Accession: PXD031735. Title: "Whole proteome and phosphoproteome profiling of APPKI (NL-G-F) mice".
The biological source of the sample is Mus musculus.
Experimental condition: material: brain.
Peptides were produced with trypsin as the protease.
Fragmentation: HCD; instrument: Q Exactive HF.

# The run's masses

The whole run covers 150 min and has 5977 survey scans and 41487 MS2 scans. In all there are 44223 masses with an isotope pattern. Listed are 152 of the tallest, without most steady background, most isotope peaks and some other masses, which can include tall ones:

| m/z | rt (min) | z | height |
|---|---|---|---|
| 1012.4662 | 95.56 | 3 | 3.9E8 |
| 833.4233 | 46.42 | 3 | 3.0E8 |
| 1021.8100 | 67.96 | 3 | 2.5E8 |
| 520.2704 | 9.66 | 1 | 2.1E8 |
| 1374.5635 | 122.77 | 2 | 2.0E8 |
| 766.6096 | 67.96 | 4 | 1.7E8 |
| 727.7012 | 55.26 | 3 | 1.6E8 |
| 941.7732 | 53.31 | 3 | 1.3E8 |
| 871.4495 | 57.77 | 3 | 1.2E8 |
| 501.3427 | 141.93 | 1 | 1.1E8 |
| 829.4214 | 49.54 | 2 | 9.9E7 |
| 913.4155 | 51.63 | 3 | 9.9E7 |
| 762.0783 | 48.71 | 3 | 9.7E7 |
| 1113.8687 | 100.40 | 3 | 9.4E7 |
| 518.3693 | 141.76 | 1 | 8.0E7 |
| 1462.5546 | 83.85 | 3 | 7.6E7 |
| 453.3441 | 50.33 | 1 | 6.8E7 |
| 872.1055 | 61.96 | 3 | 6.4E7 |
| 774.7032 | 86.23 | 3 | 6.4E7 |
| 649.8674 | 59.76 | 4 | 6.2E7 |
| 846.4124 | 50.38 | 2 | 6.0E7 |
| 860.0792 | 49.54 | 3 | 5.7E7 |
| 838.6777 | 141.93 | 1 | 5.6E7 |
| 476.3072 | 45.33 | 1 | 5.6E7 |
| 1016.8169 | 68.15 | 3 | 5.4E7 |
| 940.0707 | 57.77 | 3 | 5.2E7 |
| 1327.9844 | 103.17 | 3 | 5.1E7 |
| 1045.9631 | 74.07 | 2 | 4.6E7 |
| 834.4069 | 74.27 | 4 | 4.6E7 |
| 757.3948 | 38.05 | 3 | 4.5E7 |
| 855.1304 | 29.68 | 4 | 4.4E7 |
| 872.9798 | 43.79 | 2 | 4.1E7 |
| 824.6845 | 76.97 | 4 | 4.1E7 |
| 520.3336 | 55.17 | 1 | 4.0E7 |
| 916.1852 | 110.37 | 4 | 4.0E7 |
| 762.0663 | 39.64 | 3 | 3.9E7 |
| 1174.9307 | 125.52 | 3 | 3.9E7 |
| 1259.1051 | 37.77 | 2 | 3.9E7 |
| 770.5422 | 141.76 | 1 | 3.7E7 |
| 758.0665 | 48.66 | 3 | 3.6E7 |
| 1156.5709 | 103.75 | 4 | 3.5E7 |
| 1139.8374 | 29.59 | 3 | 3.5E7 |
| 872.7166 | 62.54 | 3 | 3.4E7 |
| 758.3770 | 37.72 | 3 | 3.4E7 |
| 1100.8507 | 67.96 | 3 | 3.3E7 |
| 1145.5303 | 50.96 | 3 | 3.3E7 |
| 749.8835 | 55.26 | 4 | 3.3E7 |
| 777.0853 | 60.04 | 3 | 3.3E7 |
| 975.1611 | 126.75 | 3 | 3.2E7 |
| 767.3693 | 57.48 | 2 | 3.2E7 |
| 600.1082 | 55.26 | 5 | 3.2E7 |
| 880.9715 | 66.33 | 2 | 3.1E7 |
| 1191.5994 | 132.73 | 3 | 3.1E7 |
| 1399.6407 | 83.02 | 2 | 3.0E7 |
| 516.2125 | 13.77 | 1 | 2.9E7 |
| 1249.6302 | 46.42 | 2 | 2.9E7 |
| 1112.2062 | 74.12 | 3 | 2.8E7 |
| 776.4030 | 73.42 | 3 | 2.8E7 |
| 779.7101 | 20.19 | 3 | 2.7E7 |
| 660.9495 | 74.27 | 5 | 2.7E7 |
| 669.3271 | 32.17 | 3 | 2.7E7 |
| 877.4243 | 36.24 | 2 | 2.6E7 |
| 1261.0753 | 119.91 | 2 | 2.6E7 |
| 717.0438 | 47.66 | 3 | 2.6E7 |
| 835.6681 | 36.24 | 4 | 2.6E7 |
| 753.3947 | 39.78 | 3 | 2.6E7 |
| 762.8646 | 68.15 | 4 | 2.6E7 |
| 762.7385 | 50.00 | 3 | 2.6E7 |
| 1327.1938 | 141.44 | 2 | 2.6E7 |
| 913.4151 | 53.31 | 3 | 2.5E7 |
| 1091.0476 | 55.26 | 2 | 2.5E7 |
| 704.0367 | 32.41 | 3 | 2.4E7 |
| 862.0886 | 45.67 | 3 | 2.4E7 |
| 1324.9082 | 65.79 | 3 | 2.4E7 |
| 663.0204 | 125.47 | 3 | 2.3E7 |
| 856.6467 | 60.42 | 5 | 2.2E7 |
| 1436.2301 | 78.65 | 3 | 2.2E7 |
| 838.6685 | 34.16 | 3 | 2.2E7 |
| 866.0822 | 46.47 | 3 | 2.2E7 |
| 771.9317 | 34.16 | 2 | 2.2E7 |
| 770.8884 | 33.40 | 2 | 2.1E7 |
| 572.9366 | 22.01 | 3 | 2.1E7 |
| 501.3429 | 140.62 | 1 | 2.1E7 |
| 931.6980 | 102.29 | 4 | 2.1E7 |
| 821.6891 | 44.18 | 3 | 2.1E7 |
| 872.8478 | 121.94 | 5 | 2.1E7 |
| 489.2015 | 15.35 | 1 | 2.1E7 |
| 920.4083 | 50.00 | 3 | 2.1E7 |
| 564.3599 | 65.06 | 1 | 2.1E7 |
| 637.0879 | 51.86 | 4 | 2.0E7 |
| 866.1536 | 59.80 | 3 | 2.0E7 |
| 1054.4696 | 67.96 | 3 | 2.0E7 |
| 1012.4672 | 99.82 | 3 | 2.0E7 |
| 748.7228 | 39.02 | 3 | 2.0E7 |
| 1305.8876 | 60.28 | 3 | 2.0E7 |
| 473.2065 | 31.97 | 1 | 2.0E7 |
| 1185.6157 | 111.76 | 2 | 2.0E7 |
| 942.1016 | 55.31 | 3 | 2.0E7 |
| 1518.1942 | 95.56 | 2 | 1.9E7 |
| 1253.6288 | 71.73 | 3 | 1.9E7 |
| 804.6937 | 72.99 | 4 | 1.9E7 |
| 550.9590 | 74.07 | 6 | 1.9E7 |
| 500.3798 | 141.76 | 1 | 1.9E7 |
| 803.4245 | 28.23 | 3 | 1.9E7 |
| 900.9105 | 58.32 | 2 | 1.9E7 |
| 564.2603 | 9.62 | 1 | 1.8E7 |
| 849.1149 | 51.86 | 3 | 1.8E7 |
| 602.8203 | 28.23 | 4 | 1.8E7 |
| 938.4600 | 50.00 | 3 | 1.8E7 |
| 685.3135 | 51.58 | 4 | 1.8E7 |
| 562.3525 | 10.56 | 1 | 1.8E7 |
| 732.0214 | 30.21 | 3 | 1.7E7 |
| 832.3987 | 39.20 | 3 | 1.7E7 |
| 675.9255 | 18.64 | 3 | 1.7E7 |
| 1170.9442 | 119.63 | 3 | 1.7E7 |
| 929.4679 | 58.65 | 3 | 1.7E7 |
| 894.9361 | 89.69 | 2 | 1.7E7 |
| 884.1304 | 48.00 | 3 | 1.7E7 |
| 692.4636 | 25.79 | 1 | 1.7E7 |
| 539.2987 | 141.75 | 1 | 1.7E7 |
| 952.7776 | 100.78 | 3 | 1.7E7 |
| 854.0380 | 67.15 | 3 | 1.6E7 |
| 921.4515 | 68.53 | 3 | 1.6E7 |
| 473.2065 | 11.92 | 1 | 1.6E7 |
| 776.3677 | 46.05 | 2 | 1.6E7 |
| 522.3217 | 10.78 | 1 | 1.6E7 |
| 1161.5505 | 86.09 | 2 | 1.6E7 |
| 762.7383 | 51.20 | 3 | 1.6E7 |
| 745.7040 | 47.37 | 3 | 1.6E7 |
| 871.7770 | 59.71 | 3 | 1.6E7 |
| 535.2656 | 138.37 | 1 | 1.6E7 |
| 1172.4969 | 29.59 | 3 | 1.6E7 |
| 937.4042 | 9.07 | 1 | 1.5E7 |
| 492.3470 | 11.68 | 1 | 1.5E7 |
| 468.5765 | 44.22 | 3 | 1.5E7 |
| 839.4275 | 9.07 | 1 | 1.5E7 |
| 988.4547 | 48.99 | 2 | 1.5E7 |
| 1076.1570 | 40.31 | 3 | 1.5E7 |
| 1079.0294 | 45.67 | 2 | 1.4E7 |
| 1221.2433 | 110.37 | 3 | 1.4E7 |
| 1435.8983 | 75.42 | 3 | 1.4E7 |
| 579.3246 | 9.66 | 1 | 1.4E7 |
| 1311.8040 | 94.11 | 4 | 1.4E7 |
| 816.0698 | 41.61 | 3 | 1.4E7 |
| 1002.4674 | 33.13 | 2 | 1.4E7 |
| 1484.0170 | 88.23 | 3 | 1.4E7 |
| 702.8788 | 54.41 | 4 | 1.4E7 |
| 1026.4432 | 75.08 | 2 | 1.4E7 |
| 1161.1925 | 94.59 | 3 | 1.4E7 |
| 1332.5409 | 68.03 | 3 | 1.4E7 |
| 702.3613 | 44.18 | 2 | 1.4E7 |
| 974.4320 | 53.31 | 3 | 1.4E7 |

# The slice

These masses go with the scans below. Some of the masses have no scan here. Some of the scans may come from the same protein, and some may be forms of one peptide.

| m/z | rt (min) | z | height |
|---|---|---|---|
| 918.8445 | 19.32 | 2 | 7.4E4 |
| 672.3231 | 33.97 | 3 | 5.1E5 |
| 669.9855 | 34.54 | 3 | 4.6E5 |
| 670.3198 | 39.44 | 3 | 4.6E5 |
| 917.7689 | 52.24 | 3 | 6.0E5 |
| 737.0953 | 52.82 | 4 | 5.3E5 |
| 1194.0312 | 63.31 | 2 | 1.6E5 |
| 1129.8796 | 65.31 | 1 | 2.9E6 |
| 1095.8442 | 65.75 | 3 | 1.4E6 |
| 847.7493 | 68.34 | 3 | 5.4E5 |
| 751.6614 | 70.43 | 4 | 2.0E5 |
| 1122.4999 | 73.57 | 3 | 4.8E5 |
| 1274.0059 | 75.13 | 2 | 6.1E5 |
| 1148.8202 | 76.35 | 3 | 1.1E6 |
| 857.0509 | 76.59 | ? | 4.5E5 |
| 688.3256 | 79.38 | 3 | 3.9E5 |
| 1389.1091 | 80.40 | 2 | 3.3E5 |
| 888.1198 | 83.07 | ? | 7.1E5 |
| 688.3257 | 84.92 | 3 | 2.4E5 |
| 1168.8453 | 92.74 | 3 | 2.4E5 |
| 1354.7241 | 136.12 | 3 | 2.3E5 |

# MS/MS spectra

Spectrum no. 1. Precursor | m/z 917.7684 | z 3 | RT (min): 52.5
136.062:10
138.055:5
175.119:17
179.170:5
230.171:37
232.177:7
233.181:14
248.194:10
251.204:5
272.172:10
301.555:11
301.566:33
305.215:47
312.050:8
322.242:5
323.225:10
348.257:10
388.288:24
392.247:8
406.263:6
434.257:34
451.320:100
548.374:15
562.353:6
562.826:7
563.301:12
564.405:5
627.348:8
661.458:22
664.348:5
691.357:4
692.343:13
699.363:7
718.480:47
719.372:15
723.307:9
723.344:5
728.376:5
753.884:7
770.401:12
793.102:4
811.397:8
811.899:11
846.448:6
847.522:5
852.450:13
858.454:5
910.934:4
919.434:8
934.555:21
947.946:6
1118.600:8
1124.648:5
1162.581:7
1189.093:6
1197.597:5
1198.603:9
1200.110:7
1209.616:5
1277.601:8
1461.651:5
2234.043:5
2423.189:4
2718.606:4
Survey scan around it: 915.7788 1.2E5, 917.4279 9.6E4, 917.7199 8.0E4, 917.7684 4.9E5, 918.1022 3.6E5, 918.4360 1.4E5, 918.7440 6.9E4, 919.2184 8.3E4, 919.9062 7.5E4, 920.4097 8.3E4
Fragment matches:
y1 +K[TMTpro] 451.320
y2 +I 564.405
y3 +P 661.458
y4 +G 718.480
y5 +E 847.522
y6 +S 934.555
b1 +[TMTpro]-E 434.257
b2 +E 563.301
b3 +E 692.343
b4 +K[TMTpro] 1124.648
b4^2 562.826
b5^2 +E 627.348
y8-H3PO4 1118.600
b7-H3PO4^2 719.372
a1 406.263
a3 664.348
whole tag 305.215
Ranked matches: {"[TMTpro]-EEEK[TMTpro]ES[Phospho]DS[Phospho]DSEGPIK[TMTpro]": 0.95}
Protein: Phosphatase and actin regulator 4 (Phactr4, Q501J7)

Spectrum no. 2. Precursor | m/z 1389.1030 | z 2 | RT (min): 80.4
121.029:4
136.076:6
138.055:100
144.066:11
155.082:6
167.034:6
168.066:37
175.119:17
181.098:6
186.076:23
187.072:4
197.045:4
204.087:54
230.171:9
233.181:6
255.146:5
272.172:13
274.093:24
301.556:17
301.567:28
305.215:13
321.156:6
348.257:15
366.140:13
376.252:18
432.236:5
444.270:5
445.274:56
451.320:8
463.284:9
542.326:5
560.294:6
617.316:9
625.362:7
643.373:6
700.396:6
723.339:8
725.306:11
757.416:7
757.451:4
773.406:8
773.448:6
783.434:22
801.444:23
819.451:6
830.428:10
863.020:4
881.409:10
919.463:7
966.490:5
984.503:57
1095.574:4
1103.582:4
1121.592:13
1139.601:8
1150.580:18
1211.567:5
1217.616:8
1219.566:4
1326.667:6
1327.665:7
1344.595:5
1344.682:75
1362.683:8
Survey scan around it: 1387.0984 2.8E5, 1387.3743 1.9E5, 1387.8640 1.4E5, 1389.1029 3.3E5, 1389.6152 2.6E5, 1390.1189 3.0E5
Fragment matches:
y1 +R 175.119
y3 +AW 432.236
y5 +GA 560.294
y6 +G 617.316
y8 +GV 773.406
y9 +G 830.428
y11 +PG 984.503
b1 +[TMTpro]-A 376.252
y13-H3PO4 1150.580
y15-H3PO4 1344.682
b2-H3PO4 445.274
b3-H3PO4 542.326
b4-H3PO4 643.373
b4-H2O 723.339
b5-H3PO4 700.396
b6-H3PO4 801.444
b6-H2O 881.409
a1 348.257
whole tag 305.215
Ranked matches: {"[TMTpro]-AS[Phospho]PTGTPGTT[Phospho]PPPS[Phospho]PGGGVGGAAWR": 0.80, "[TMTpro]-AS[Phospho]PTGTPGT[Phospho]TPPPS[Phospho]PGGGVGGAAWR": 0.05, "[TMTpro]-ASPT[Phospho]GTPGTT[Phospho]PPPS[Phospho]PGGGVGGAAWR": 0.05}
These differ only in where the modification sits.
Protein: Serine/threonine-protein kinase BRSK1 (Brsk1, Q5RJI5)

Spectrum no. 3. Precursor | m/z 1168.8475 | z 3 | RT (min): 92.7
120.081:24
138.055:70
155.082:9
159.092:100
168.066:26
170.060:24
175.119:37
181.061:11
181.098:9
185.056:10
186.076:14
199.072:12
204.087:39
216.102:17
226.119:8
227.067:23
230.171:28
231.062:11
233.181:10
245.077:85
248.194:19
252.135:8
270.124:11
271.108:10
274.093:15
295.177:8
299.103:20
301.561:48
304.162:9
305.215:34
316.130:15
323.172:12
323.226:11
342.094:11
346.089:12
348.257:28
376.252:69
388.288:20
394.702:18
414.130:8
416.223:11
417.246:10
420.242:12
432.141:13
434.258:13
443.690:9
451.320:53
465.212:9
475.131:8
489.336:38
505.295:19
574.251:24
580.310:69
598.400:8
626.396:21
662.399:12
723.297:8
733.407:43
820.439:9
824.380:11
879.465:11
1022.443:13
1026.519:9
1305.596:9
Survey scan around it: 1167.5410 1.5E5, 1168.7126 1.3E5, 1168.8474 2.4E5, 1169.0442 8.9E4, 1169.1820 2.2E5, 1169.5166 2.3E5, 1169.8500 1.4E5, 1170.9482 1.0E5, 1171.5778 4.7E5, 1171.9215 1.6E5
Fragment matches:
y1 +R 175.119
y2 +E 304.162
y3 +I 417.246
y4 +Y 580.310
y6 +ED 824.380
b1 +[TMTpro]-A 376.252
b2 +E 505.295
b4 +ID 733.407
b5 +S 820.439
y8-H3PO4 1022.443
b7-H3PO4 1026.519
a1 348.257
Imm-F 120.081
whole tag 305.215
Ranked matches: {"[TMTpro]-AEIDSHS[Phospho]FGEK[TMTpro]NS[Phospho]TLS[Phospho]EEDYIER": 0.50, "[TMTpro]-AEIDSHS[Phospho]FGEK[TMTpro]NST[Phospho]LS[Phospho]EEDYIER": 0.35}
These differ only in where the modification sits.
Protein: BCL2/adenovirus E1B 19 kDa protein-interacting protein 3 (Bnip3, O55003)

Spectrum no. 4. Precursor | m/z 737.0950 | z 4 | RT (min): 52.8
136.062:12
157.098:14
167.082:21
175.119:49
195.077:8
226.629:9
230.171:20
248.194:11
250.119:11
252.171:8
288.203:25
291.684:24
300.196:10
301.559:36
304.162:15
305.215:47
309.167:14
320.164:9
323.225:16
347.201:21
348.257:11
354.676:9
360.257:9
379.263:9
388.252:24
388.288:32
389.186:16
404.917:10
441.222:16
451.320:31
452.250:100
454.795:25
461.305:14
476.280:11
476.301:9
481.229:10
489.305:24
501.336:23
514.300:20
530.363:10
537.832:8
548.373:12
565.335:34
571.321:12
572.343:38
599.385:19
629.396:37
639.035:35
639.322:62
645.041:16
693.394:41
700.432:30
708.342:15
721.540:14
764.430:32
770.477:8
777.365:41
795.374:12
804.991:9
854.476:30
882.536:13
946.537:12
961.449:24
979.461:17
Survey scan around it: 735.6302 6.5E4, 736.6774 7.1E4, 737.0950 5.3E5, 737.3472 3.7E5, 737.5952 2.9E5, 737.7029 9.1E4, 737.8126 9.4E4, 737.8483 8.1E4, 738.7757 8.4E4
Fragment matches:
y1 +R 175.119
y2 +E 304.162
y3 +H 441.222
y5 +PT 639.322
y5^2 320.164
b1 +[TMTpro]-M[Oxidation] 452.250
b2 +L 565.335
b3 +Q 693.394
b4 +A 764.430
y6-H3PO4 708.342
y6-H3PO4^2 354.676
y7-H3PO4 795.374
y9-H3PO4 979.461
b2-CH4SO 501.336
b3-CH4SO 629.396
b4-CH4SO 700.432
b6-H3PO4 946.537
whole tag 305.215
Ranked matches: {"[TMTpro]-M[Oxidation]LQAIS[Phospho]PK[TMTpro]QS[Phospho]PSSS[Phospho]PTHER": 0.98}
Protein: Choline-phosphate cytidylyltransferase A (Pcyt1a, P49586)

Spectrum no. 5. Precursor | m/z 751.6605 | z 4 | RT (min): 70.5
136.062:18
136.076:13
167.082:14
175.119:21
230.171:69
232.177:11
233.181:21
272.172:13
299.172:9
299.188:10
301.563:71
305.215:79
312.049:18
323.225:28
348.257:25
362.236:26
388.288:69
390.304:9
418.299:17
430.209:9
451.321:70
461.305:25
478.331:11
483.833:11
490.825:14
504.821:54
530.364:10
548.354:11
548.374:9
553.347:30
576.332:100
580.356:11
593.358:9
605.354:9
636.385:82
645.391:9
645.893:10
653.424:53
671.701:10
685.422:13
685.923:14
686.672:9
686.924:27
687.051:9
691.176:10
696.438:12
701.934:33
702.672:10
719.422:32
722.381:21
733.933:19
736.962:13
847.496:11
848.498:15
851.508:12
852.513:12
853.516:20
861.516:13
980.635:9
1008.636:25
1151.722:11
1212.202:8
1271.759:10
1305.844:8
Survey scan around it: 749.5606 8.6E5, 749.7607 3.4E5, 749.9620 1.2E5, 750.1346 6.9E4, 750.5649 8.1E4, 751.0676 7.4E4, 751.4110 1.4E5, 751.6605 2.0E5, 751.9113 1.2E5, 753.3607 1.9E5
Fragment matches:
y1 +K[TMTpro] 451.321
y4^2 +EM[Oxidation]K[TMTpro] 580.356
y6^2 +PI 685.422
b1 +[TMTpro]-G 362.236
b2 +V 461.305
b3 +D 576.332
b4 +K[TMTpro] 1008.636
b4^2 504.821
b5^2 +P 553.347
y4-CH4SO^2 548.354
y6-CH4SO 1305.844
y6-CH4SO^2 653.424
b6-NH3^2 593.358
b7-H3PO4 1271.759
b7-H3PO4^2 636.385
a4 980.635
internal DK[TMTpro]P 645.391
whole tag 305.215
y6^2 iso1 685.923
Ranked matches: {"[TMTpro]-GVDK[TMTpro]PPS[Phospho]PS[Phospho]PIEM[Oxidation]K[TMTpro]K[TMTpro] picked at isotope +1": 0.99}
Protein: BCL11 transcription factor A (Bcl11a, Q9QYE3)

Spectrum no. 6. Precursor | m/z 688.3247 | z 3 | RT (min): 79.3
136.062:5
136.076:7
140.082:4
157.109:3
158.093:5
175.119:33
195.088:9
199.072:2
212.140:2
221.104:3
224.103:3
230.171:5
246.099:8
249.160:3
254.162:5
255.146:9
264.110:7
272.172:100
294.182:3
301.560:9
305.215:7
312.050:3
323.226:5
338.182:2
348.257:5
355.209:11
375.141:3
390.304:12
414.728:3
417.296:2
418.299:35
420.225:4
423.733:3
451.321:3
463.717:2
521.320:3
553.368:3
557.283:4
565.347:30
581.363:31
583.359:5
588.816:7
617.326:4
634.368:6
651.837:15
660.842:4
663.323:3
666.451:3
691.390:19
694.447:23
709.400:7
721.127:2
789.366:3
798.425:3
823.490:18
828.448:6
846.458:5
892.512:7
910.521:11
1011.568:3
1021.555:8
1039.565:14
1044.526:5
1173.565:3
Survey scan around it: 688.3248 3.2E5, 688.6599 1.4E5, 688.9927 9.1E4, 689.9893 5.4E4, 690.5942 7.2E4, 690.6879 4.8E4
Fragment matches:
y1 +R 175.119
y2 +P 272.172
y5 +PLT[Phospho] 663.323
b1 +[TMTpro]-I 418.299
b2 +Y 581.363
b3 +L 694.447
b4 +E 823.490
b5 +S 910.521
b6 +E 1039.565
b7^2 +H 588.816
b8^2 +G 617.326
y1-H2O 157.109
y1-NH3 158.093
y2-H2O 254.162
y2-NH3 255.146
y3-H3PO4 355.209
y5-H3PO4 565.347
y7-H3PO4 789.366
y8-H3PO4^2 463.717
b5-H2O 892.512
b6-H2O 1021.555
b9-H3PO4^2 651.837
a1 390.304
a2 553.368
a3 666.451
a6 1011.568
internal HG 195.088
Imm-Y 136.076
whole tag 305.215
Ranked matches: {"[TMTpro]-IYLESEHGS[Phospho]PLT[Phospho]PR": 0.99}
Protein: BCL11 transcription factor A (Bcl11a, Q9QYE3)

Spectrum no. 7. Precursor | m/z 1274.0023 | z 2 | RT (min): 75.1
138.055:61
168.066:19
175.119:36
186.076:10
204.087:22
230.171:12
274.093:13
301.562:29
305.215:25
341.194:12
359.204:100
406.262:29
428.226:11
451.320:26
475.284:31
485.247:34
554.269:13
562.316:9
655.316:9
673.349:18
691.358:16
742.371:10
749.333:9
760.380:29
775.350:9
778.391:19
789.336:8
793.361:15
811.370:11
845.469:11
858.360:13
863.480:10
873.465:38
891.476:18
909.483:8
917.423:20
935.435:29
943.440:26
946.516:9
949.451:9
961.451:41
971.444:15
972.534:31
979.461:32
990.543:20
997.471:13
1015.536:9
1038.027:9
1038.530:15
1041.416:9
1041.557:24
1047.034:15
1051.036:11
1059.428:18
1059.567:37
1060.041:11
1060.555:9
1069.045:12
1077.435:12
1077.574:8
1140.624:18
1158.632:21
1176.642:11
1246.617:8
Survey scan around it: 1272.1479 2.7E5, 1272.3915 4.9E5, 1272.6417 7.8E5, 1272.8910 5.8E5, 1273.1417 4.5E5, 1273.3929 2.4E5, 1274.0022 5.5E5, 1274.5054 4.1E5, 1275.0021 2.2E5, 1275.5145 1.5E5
Fragment matches:
y1 +R 175.119
y3 +PS 359.204
b1 +[TMTpro]-T 406.262
b4 +S[Phospho]SE 789.336
y3-H2O 341.194
y4-H2O 428.226
y5-H2O 485.247
b2-H3PO4 475.284
b3-H3PO4 562.316
b4-H3PO4 691.358
b5-H3PO4 778.391
b5-H2O 858.360
b6-H3PO4 891.476
b6-H2O 971.444
b7-H3PO4 990.543
b8-H3PO4 1077.574
b9-H3PO4 1176.642
whole tag 305.215
Ranked matches: {"[TMTpro]-TS[Phospho]SESIVSVPAS[Phospho]S[Phospho]TS[Phospho]GSPSR": 0.20, "[TMTpro]-TS[Phospho]SESIVSVPASS[Phospho]T[Phospho]S[Phospho]GSPSR": 0.10, "[TMTpro]-TS[Phospho]SESIVSVPAS[Phospho]S[Phospho]T[Phospho]SGSPSR": 0.10, "[TMTpro]-TS[Phospho]SESIVSVPAS[Phospho]ST[Phospho]S[Phospho]GSPSR": 0.10}
These differ only in where the modification sits.
Protein: Actin-binding LIM protein 2 (Ablim2, Q8BL65), if the peptide is right

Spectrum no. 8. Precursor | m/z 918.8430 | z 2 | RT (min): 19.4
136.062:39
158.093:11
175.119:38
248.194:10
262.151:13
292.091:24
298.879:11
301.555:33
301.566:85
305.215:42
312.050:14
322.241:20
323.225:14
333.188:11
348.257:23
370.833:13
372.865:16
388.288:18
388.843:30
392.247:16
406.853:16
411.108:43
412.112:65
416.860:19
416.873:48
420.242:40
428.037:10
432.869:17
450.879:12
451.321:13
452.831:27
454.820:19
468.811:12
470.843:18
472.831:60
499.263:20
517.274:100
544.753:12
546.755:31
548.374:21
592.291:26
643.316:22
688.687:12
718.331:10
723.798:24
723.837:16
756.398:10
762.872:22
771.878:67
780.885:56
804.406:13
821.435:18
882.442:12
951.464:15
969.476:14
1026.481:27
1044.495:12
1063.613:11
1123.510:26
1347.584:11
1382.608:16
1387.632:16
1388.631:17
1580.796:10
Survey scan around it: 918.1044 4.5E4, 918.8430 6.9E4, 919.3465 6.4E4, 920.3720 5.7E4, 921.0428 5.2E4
Fragment matches:
y1 +R 175.119
y2 +S 262.151
y3 +A 333.188
y5 +PS 517.274
b1 +[TMTpro]-D 420.242
b3 +GD 592.291
y1-NH3 158.093
y5-H2O 499.263
y7-H3PO4 643.316
y8-H3PO4 756.398
b5-H3PO4 718.331
a1 392.247
whole tag 305.215
Ranked matches: {"[TMTpro]-DGDS[Phospho]GS[Phospho]LGS[Phospho]PSASR": 0.95}
Protein: Sphingomyelin phosphodiesterase 3 (Smpd3, Q9JJY3)

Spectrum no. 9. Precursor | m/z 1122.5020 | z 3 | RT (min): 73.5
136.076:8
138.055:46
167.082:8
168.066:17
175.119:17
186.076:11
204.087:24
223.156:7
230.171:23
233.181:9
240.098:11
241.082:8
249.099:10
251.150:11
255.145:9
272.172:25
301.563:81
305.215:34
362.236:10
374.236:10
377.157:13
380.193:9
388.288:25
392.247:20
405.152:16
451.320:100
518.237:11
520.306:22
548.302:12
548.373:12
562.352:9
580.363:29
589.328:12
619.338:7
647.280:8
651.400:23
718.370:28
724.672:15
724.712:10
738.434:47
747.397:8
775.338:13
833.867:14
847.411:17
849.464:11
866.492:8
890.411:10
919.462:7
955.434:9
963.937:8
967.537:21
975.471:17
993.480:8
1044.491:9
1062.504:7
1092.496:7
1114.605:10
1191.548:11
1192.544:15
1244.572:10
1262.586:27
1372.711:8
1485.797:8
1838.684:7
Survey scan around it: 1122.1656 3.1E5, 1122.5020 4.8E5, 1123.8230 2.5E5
Fragment matches:
y1 +K[TMTpro] 451.320
y2 +E 580.363
y3 +A 651.400
y4 +S 738.434
y5 +Q 866.492
y6 +T 967.537
y7 +F 1114.605
y13^2 919.462
b1 +[TMTpro]-S 392.247
b2 +Q 520.306
y2-H2O 562.352
y5-NH3 849.464
b3-H3PO4 589.328
b4-H3PO4 718.370
b5-H3PO4 847.411
b6-H3PO4 975.471
b7-H3PO4 1062.504
b8-H3PO4 1191.548
b9-H3PO4 1262.586
internal EHL 380.193
whole tag 305.215
b8-H3PO4 iso1 1192.544
Ranked matches: {"[TMTpro]-SQS[Phospho]EEQSEAS[Phospho]SEHLEQFTQSAEK[TMTpro] picked at isotope +1": 0.65, "[TMTpro]-SQS[Phospho]EEQSEASS[Phospho]EHLEQFTQSAEK[TMTpro] picked at isotope +1": 0.25}
These differ only in where the modification sits.
Protein: Soluble lamin-associated protein of 75 kDa (Fam169a, Q5XG69)

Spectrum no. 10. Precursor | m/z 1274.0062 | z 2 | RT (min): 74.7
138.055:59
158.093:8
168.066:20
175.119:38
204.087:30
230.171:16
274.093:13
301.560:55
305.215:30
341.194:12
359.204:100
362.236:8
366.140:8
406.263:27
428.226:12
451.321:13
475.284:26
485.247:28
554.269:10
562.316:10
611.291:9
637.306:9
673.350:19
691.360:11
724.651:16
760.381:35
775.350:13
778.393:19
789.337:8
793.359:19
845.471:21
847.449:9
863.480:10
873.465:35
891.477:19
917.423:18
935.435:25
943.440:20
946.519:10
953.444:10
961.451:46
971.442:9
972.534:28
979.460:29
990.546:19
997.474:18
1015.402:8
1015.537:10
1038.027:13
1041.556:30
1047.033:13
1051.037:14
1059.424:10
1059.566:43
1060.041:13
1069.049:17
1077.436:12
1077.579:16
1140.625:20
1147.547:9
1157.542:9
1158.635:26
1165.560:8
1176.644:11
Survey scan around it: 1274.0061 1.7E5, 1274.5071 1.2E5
Fragment matches:
y1 +R 175.119
y3 +PS 359.204
b1 +[TMTpro]-T 406.263
b4 +S[Phospho]SE 789.337
y1-NH3 158.093
y3-H2O 341.194
y4-H2O 428.226
y5-H2O 485.247
b2-H3PO4 475.284
b3-H3PO4 562.316
b4-H3PO4 691.360
b5-H3PO4 778.393
b6-H3PO4 891.477
b6-H2O 971.442
b7-H3PO4 990.546
b8-H3PO4 1077.579
b8-H2O 1157.542
b9-H3PO4 1176.644
whole tag 305.215
Ranked matches: {"[TMTpro]-TS[Phospho]SESIVSVPAS[Phospho]S[Phospho]T[Phospho]SGSPSR": 0.50, "[TMTpro]-TSS[Phospho]ESIVSVPAS[Phospho]S[Phospho]T[Phospho]SGSPSR": 0.20, "[TMTpro]-TSSESIVS[Phospho]VPAS[Phospho]S[Phospho]TSGS[Phospho]PSR": 0.05}
These differ only in where the modification sits.
Protein: Actin-binding LIM protein 2 (Ablim2, Q8BL65), if the peptide is right

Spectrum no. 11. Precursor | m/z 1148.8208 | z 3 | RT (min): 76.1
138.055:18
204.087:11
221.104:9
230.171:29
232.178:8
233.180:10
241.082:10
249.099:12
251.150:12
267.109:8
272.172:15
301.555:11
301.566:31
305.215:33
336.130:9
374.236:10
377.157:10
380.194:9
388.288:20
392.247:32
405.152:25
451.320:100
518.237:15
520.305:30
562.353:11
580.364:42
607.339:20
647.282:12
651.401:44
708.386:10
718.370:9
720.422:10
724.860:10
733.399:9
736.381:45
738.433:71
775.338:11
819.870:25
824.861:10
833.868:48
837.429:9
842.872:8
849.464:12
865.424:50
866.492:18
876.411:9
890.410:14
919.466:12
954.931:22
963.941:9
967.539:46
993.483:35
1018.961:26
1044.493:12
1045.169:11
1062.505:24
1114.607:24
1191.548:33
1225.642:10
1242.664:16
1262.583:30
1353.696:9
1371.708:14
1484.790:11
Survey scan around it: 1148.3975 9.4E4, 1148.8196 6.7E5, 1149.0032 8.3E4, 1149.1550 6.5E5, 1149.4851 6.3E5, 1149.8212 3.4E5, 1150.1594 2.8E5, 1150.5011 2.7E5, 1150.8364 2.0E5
Fragment matches:
y1 +K[TMTpro] 451.320
y2 +E 580.364
y3 +A 651.401
y4 +S 738.433
y5 +Q 866.492
y6 +T 967.539
y7 +F 1114.607
y8 +Q 1242.664
y9 +E 1371.708
y10 +L 1484.790
b1 +[TMTpro]-S 392.247
b2 +Q 520.305
b3 +S 607.339
b4 +E 736.381
b5 +E 865.424
b6 +Q 993.483
y2-H2O 562.353
y4-H2O 720.422
y5-NH3 849.464
y8-NH3 1225.642
y9-H2O 1353.696
b4-H2O 718.370
b7-H3PO4 1062.505
b8-H3PO4 1191.548
b9-H3PO4 1262.583
a4 708.386
a5 837.429
internal EH-H2O 249.099
internal HL 251.150
internal EH 267.109
internal EHL 380.194
whole tag 305.215
Ranked matches: {"[TMTpro]-SQSEEQS[Phospho]EAS[Phospho]S[Phospho]EHLEQFTQSAEK[TMTpro]": 0.95}
Protein: Soluble lamin-associated protein of 75 kDa (Fam169a, Q5XG69)

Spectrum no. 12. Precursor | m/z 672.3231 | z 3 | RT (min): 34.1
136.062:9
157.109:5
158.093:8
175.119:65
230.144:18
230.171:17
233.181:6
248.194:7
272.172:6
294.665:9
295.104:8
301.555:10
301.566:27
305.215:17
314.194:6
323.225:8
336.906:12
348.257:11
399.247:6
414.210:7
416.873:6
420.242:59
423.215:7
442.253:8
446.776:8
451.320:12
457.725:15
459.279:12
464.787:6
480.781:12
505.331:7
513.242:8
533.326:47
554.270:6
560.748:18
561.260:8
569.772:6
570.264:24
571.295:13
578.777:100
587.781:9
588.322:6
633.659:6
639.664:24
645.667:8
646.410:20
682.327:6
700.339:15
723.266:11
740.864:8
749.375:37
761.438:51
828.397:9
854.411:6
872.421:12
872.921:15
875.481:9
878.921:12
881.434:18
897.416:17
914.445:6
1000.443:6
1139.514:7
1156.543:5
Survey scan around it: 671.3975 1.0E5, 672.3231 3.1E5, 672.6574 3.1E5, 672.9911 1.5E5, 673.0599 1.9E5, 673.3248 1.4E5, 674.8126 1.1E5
Fragment matches:
y1 +R 175.119
y3 +QR 459.279
y3^2 230.144
y4 +E 588.322
y4^2 294.665
y6^2 +QE 423.215
b1 +[TMTpro]-D 420.242
b2 +L 533.326
b3 +L 646.410
b4 +D 761.438
b5 +N 875.481
y1-H2O 157.109
y1-NH3 158.093
y2-NH3 314.194
y3-NH3 442.253
y4-NH3 571.295
y5-NH3 700.339
y6-NH3 828.397
y6-H2O^2 414.210
y7-H3PO4 914.445
y7-H3PO4^2 457.725
y9-H3PO4 1156.543
y9-H3PO4^2 578.777
y12-H3PO4^2 749.375
a2 505.331
p-H3PO4^3 639.664
whole tag 305.215
Ranked matches: {"[TMTpro]-DLLDNQS[Phospho]QEEQRR": 0.99}
Protein: Eukaryotic translation initiation factor 4 gamma 3 (Eif4g3, Q80XI3)

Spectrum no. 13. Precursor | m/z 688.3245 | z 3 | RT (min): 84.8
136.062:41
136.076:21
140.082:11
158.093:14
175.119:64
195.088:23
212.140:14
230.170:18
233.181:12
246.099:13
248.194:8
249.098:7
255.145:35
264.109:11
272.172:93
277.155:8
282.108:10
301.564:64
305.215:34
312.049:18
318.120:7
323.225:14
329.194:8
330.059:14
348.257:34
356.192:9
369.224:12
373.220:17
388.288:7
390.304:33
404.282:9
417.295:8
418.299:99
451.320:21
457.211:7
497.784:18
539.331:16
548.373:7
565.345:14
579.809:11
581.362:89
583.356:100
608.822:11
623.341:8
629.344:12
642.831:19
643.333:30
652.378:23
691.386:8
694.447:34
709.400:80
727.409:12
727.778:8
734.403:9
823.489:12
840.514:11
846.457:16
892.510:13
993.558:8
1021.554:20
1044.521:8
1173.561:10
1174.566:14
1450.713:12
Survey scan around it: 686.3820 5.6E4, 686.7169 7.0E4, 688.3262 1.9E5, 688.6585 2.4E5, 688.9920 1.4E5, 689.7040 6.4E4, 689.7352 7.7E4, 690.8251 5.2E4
The same precursor as scan 6, but 6 min later. A modification may sit on another residue here, which would move the fragments between the two sites. The peaks in common include scan 6's b1, b2, b3, b4, y1 and y2.
Fragment matches:
y1 +R 175.119
y2 +P 272.172
y3 +T 373.220
y5 +PL 583.356
b1 +[TMTpro]-I 418.299
b2 +Y 581.362
b3 +L 694.447
b4 +E 823.489
y1-NH3 158.093
y2-NH3 255.145
y3-NH3 356.192
y5-H2O 565.345
y6-H3PO4 652.378
y7-H3PO4 709.400
y8-H3PO4 846.457
b5-H3PO4 892.510
b6-H3PO4 1021.554
b7-H3PO4^2 579.809
a1 390.304
internal HG 195.088
internal YL 277.155
Imm-Y 136.076
whole tag 305.215
Ranked matches: {"[TMTpro]-IYLES[Phospho]EHGS[Phospho]PLTPR": 0.99}
Protein: BCL11 transcription factor A (Bcl11a, Q9QYE3)

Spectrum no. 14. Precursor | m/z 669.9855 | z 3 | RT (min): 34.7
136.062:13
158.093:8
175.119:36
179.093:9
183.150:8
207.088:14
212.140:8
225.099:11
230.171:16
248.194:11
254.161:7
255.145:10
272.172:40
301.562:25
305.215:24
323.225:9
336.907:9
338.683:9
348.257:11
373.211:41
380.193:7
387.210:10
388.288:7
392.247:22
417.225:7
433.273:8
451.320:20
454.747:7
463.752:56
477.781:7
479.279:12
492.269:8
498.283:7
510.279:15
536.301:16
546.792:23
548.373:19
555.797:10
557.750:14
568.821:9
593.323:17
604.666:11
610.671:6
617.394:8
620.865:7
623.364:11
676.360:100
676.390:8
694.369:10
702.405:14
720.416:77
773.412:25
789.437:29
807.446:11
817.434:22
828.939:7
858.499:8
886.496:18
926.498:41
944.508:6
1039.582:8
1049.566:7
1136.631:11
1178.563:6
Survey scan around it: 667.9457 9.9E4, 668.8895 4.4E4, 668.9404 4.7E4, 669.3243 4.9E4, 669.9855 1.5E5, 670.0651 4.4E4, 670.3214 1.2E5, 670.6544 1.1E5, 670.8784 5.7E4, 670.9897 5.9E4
Fragment matches:
y1 +R 175.119
y2 +P 272.172
y4 +HT 510.279
y5 +L 623.364
y6 +P 720.416
b1 +[TMTpro]-S 392.247
b2 +S 479.279
b3 +G 536.301
b4 +G 593.323
y1-NH3 158.093
y2-H2O 254.161
y2-NH3 255.145
y4-H2O 492.269
y6-H2O 702.405
y7-H3PO4 789.437
y8-H3PO4 926.498
y8-H3PO4^2 463.752
y9-H3PO4 1039.582
y10-H3PO4 1136.631
y10-H3PO4^2 568.821
b5-H3PO4 676.360
b6-H3PO4 773.412
b7-H3PO4 886.496
whole tag 305.215
Ranked matches: {"[TMTpro]-SSGGT[Phospho]PLHS[Phospho]PLHTPR": 0.99}
Protein: Serine/threonine-protein kinase BRSK1 (Brsk1, Q5RJI5)

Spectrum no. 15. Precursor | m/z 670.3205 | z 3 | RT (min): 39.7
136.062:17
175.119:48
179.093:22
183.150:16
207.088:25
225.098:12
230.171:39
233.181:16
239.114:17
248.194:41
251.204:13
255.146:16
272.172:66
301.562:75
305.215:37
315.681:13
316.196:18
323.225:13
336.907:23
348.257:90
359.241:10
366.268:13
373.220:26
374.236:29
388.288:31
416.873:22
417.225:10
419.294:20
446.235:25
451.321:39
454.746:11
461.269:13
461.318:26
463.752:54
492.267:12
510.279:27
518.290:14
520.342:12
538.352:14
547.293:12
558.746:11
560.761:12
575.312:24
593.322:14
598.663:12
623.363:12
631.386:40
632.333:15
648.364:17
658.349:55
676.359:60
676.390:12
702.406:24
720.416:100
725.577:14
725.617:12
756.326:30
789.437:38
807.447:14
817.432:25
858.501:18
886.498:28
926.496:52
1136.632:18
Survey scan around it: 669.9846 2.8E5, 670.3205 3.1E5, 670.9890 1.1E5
Fragment matches:
y1 +R 175.119
y2 +P 272.172
y3 +T 373.220
y4 +H 510.279
y5 +L 623.363
y6 +P 720.416
y2-NH3 255.146
y4-H2O 492.267
y6-H2O 702.406
y7-H3PO4 789.437
y8-H3PO4 926.496
y8-H3PO4^2 463.752
y10-H3PO4 1136.632
b2-H3PO4 461.269
b3-H3PO4 518.290
b4-H3PO4 575.312
b5-H3PO4 676.359
b5-H2O 756.326
b7-H3PO4 886.498
whole tag 305.215
Ranked matches: {"[TMTpro]-S[Phospho]SGGTPLHS[Phospho]PLHTPR picked at isotope +1": 0.60, "[TMTpro]-SS[Phospho]GGTPLHS[Phospho]PLHTPR picked at isotope +1": 0.20, "[TMTpro]-SSGGT[Phospho]PLHS[Phospho]PLHTPR picked at isotope +1": 0.20}
These differ only in where the modification sits.
Protein: Serine/threonine-protein kinase BRSK1 (Brsk1, Q5RJI5)

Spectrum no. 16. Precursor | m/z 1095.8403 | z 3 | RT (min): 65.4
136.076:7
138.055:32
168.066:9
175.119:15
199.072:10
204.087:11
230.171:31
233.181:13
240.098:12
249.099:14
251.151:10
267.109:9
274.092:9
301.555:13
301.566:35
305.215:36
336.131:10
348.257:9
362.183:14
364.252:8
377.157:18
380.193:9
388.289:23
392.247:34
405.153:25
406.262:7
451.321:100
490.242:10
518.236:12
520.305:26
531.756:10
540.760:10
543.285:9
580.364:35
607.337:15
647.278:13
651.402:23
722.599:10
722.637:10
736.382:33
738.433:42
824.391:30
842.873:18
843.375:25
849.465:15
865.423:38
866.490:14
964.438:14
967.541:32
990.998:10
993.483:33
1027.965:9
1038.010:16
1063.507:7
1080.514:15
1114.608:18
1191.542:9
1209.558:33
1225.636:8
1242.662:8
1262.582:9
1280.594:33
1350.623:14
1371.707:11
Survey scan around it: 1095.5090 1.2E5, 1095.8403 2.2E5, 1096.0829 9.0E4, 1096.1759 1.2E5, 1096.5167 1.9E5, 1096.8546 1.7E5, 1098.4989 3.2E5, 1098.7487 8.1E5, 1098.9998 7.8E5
Fragment matches:
y1 +K[TMTpro] 451.321
y2 +E 580.364
y3 +A 651.402
y4 +S 738.433
y5 +Q 866.490
y6 +T 967.541
y7 +F 1114.608
y8 +Q 1242.662
y9 +E 1371.707
b1 +[TMTpro]-S 392.247
b2 +Q 520.305
b3 +S 607.337
b4 +E 736.382
b5 +E 865.423
b6 +Q 993.483
b7 +S 1080.514
b8 +E 1209.558
b9 +A 1280.594
y5-NH3 849.465
y8-NH3 1225.636
b8-H2O 1191.542
b9-H2O 1262.582
a1 364.252
internal EH-H2O 249.099
internal HL 251.151
internal EH 267.109
internal EHL-H2O 362.183
internal EHL 380.193
whole tag 305.215
Ranked matches: {"[TMTpro]-SQSEEQSEASS[Phospho]EHLEQFTQSAEK[TMTpro] picked at isotope +1": 0.70, "[TMTpro]-SQSEEQSEAS[Phospho]SEHLEQFTQSAEK[TMTpro] picked at isotope +1": 0.30}
These differ only in where the modification sits.
Protein: Soluble lamin-associated protein of 75 kDa (Fam169a, Q5XG69)

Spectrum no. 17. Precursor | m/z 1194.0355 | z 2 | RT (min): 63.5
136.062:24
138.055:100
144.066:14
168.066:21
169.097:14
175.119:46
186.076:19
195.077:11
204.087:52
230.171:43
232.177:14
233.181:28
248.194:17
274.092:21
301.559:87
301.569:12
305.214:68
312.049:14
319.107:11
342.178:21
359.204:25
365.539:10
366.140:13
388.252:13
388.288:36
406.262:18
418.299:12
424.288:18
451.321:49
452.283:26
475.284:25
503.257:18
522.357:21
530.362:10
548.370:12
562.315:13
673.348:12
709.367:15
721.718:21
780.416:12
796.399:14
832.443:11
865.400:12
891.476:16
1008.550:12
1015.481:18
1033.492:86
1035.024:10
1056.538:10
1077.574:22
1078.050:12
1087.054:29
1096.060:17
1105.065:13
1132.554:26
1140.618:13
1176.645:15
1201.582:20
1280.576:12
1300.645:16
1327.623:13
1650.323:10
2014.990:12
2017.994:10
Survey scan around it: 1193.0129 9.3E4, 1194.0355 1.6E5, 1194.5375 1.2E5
Fragment matches:
y1 +R 175.119
y3 +PS 359.204
y5 +GS 503.257
y9 865.400
y11 +PA 1033.492
y12 +V 1132.554
b1 +[TMTpro]-T 406.262
b4 +SSE 709.367
y3-NH3 342.178
y11-H2O 1015.481
y13-H3PO4 1201.582
y14-H3PO4 1300.645
b2-H2O 475.284
b3-H2O 562.315
b6-H3PO4 891.476
internal VS[Phospho]V 366.140
whole tag 305.214
Ranked matches: {"[TMTpro]-TSSES[Phospho]IVS[Phospho]VPASSTSGSPSR": 0.60, "[TMTpro]-TSSESIVS[Phospho]VPASSTS[Phospho]GSPSR": 0.10, "[TMTpro]-TS[Phospho]SESIVS[Phospho]VPASSTSGSPSR": 0.05, "[TMTpro]-TSSESIVS[Phospho]VPAS[Phospho]STSGSPSR": 0.05}
These differ only in where the modification sits.
Protein: Actin-binding LIM protein 2 (Ablim2, Q8BL65), if the peptide is right

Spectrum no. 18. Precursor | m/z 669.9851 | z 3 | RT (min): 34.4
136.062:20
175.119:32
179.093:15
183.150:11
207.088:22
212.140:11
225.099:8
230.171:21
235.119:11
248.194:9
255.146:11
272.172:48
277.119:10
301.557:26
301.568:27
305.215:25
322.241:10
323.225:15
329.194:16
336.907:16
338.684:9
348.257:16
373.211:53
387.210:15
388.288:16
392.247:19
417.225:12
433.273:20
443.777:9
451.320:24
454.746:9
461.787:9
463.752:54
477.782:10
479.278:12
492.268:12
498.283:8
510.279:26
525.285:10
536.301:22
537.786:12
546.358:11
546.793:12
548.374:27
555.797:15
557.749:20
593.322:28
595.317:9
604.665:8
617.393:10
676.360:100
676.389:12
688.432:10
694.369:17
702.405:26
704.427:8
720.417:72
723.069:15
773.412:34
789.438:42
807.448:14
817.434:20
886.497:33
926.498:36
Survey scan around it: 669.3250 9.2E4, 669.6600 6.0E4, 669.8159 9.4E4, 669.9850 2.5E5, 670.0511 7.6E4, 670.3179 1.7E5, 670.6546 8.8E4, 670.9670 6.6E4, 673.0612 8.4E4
Same precursor as scan 14 and at about the same time. The peaks in common include that scan's b1, b2, b3, b4, y1, y2, y4 and y6.
Fragment matches:
y1 +R 175.119
y2 +P 272.172
y4 +HT 510.279
y6 +PL 720.417
b1 +[TMTpro]-S 392.247
b2 +S 479.278
b3 +G 536.301
b4 +G 593.322
y2-NH3 255.146
y4-H2O 492.268
y6-H2O 702.405
y7-H3PO4 789.438
y8-H3PO4 926.498
y8-H3PO4^2 463.752
b5-H3PO4 676.360
b6-H3PO4 773.412
b7-H3PO4 886.497
whole tag 305.215
Ranked matches: {"[TMTpro]-SSGGT[Phospho]PLHS[Phospho]PLHTPR": 0.95}
Protein: Serine/threonine-protein kinase BRSK1 (Brsk1, Q5RJI5)

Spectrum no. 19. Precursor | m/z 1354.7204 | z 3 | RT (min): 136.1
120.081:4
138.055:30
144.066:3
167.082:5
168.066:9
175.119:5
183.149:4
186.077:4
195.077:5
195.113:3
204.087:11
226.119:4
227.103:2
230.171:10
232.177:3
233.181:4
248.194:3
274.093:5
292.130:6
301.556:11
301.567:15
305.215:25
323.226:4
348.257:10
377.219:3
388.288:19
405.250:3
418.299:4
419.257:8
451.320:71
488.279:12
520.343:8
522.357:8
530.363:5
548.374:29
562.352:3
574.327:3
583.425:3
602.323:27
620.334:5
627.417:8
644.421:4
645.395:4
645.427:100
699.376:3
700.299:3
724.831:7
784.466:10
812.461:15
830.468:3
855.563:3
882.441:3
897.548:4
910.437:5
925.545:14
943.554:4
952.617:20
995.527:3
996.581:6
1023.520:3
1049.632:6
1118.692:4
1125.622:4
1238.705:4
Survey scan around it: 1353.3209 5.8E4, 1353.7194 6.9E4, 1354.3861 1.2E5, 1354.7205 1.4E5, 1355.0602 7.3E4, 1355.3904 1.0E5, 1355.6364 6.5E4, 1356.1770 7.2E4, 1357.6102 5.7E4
Fragment matches:
y1 +K[TMTpro] 451.320
y2 +P 548.374
y3 +P 645.427
y5 +PL 855.563
y6 +P 952.617
b1 +[TMTpro]-N 419.257
b3 +S[Phospho]N 700.299
b5 +PI 910.437
b6 +I 1023.520
y2-H2O 530.363
y3-H2O 627.417
y8-H3PO4 1118.692
b2-H3PO4 488.279
b3-H3PO4 602.323
b4-H3PO4 699.376
b5-H3PO4 812.461
b6-H3PO4 925.545
b7-H3PO4 996.581
b8-H3PO4 1125.622
b9-H3PO4 1238.705
a5 882.441
a6 995.527
internal PP 195.113
internal PPLP 405.250
internal SK[TMTpro] 520.343
whole tag 305.215
Ranked matches: {"[TMTpro]-NS[Phospho]NPIIAELSQAMNSGTVLSK[TMTpro]PS[Phospho]PPLPPK[TMTpro] picked at isotope +2": 0.75, "[TMTpro]-NS[Phospho]NPIIAELSQAMNSGTVLS[Phospho]K[TMTpro]PSPPLPPK[TMTpro] picked at isotope +2": 0.05}
These differ only in where the modification sits.
Protein: Phosphatase and actin regulator 4 (Phactr4, Q501J7)

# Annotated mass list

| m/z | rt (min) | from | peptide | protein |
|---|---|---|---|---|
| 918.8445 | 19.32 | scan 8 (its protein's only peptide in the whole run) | [TMTpro]-DGDS[Phospho]GS[Phospho]LGS[Phospho]PSASR | Smpd3 (rests on one peptide) |
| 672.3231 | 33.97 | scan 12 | [TMTpro]-DLLDNQS[Phospho]QEEQRR | Eif4g3 |
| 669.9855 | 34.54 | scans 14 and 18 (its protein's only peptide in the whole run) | [TMTpro]-SSGGT[Phospho]PLHS[Phospho]PLHTPR | Brsk1 (rests on one peptide) |
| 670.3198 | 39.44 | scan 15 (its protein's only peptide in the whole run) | [TMTpro]-S[Phospho]SGGTPLHS[Phospho]PLHTPR picked at isotope +1 (site uncertain) | Brsk1 (rests on one peptide) |
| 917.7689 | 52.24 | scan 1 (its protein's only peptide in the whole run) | [TMTpro]-EEEK[TMTpro]ES[Phospho]DS[Phospho]DSEGPIK[TMTpro] | Phactr4 (rests on one peptide) |
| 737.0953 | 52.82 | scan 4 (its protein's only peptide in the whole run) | [TMTpro]-M[Oxidation]LQAIS[Phospho]PK[TMTpro]QS[Phospho]PSSS[Phospho]PTHER | Pcyt1a (rests on one peptide) |
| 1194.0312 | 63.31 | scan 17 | [TMTpro]-TSSES[Phospho]IVS[Phospho]VPASSTSGSPSR (uncertain) | Ablim2, if the peptide is right |
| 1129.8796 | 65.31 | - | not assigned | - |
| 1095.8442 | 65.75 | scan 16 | [TMTpro]-SQSEEQSEASS[Phospho]EHLEQFTQSAEK[TMTpro] picked at isotope +1 (site uncertain) | Fam169a |
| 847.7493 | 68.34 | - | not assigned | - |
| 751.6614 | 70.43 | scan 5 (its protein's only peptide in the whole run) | [TMTpro]-GVDK[TMTpro]PPS[Phospho]PS[Phospho]PIEM[Oxidation]K[TMTpro]K[TMTpro] picked at isotope +1 | Bcl11a (rests on one peptide) |
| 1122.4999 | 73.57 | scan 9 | [TMTpro]-SQS[Phospho]EEQSEAS[Phospho]SEHLEQFTQSAEK[TMTpro] picked at isotope +1 (site uncertain) | Fam169a |
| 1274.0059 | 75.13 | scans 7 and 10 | [TMTpro]-TS[Phospho]SESIVSVPAS[Phospho]S[Phospho]T[Phospho]SGSPSR (uncertain) | Ablim2, if the peptide is right |
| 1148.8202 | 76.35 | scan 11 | [TMTpro]-SQSEEQS[Phospho]EAS[Phospho]S[Phospho]EHLEQFTQSAEK[TMTpro] | Fam169a |
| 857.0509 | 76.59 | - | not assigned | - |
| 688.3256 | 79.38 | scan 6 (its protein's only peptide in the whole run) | [TMTpro]-IYLESEHGS[Phospho]PLT[Phospho]PR | Bcl11a (rests on one peptide) |
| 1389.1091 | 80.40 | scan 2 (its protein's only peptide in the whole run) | [TMTpro]-AS[Phospho]PTGTPGTT[Phospho]PPPS[Phospho]PGGGVGGAAWR (site uncertain) | Brsk1 (rests on one peptide) |
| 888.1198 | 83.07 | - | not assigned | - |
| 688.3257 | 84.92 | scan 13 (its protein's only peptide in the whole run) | [TMTpro]-IYLES[Phospho]EHGS[Phospho]PLTPR | Bcl11a (rests on one peptide) |
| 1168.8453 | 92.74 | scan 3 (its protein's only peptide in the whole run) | [TMTpro]-AEIDSHS[Phospho]FGEK[TMTpro]NS[Phospho]TLS[Phospho]EEDYIER (site uncertain) | Bnip3 (rests on one peptide) |
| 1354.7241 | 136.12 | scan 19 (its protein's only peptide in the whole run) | [TMTpro]-NS[Phospho]NPIIAELSQAMNSGTVLSK[TMTpro]PS[Phospho]PPLPPK[TMTpro] picked at isotope +2 (site uncertain) | Phactr4 (rests on one peptide) |

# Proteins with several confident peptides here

- Scans 1 and 19: 2 peptides of Phosphatase and actin regulator 4 (Phactr4, Q501J7). These scans cover residues 263-291 and 498-512 of its 694 residues.
- Scans 2, 14, 15 and 18: 2 peptides of Serine/threonine-protein kinase BRSK1 (Brsk1, Q5RJI5). These scans cover residues 511-550 of its 778 residues.
- Scans 5, 6 and 13: 2 peptides of BCL11 transcription factor A (Bcl11a, Q9QYE3). These scans cover residues 80-94 and 197-210 of its 835 residues.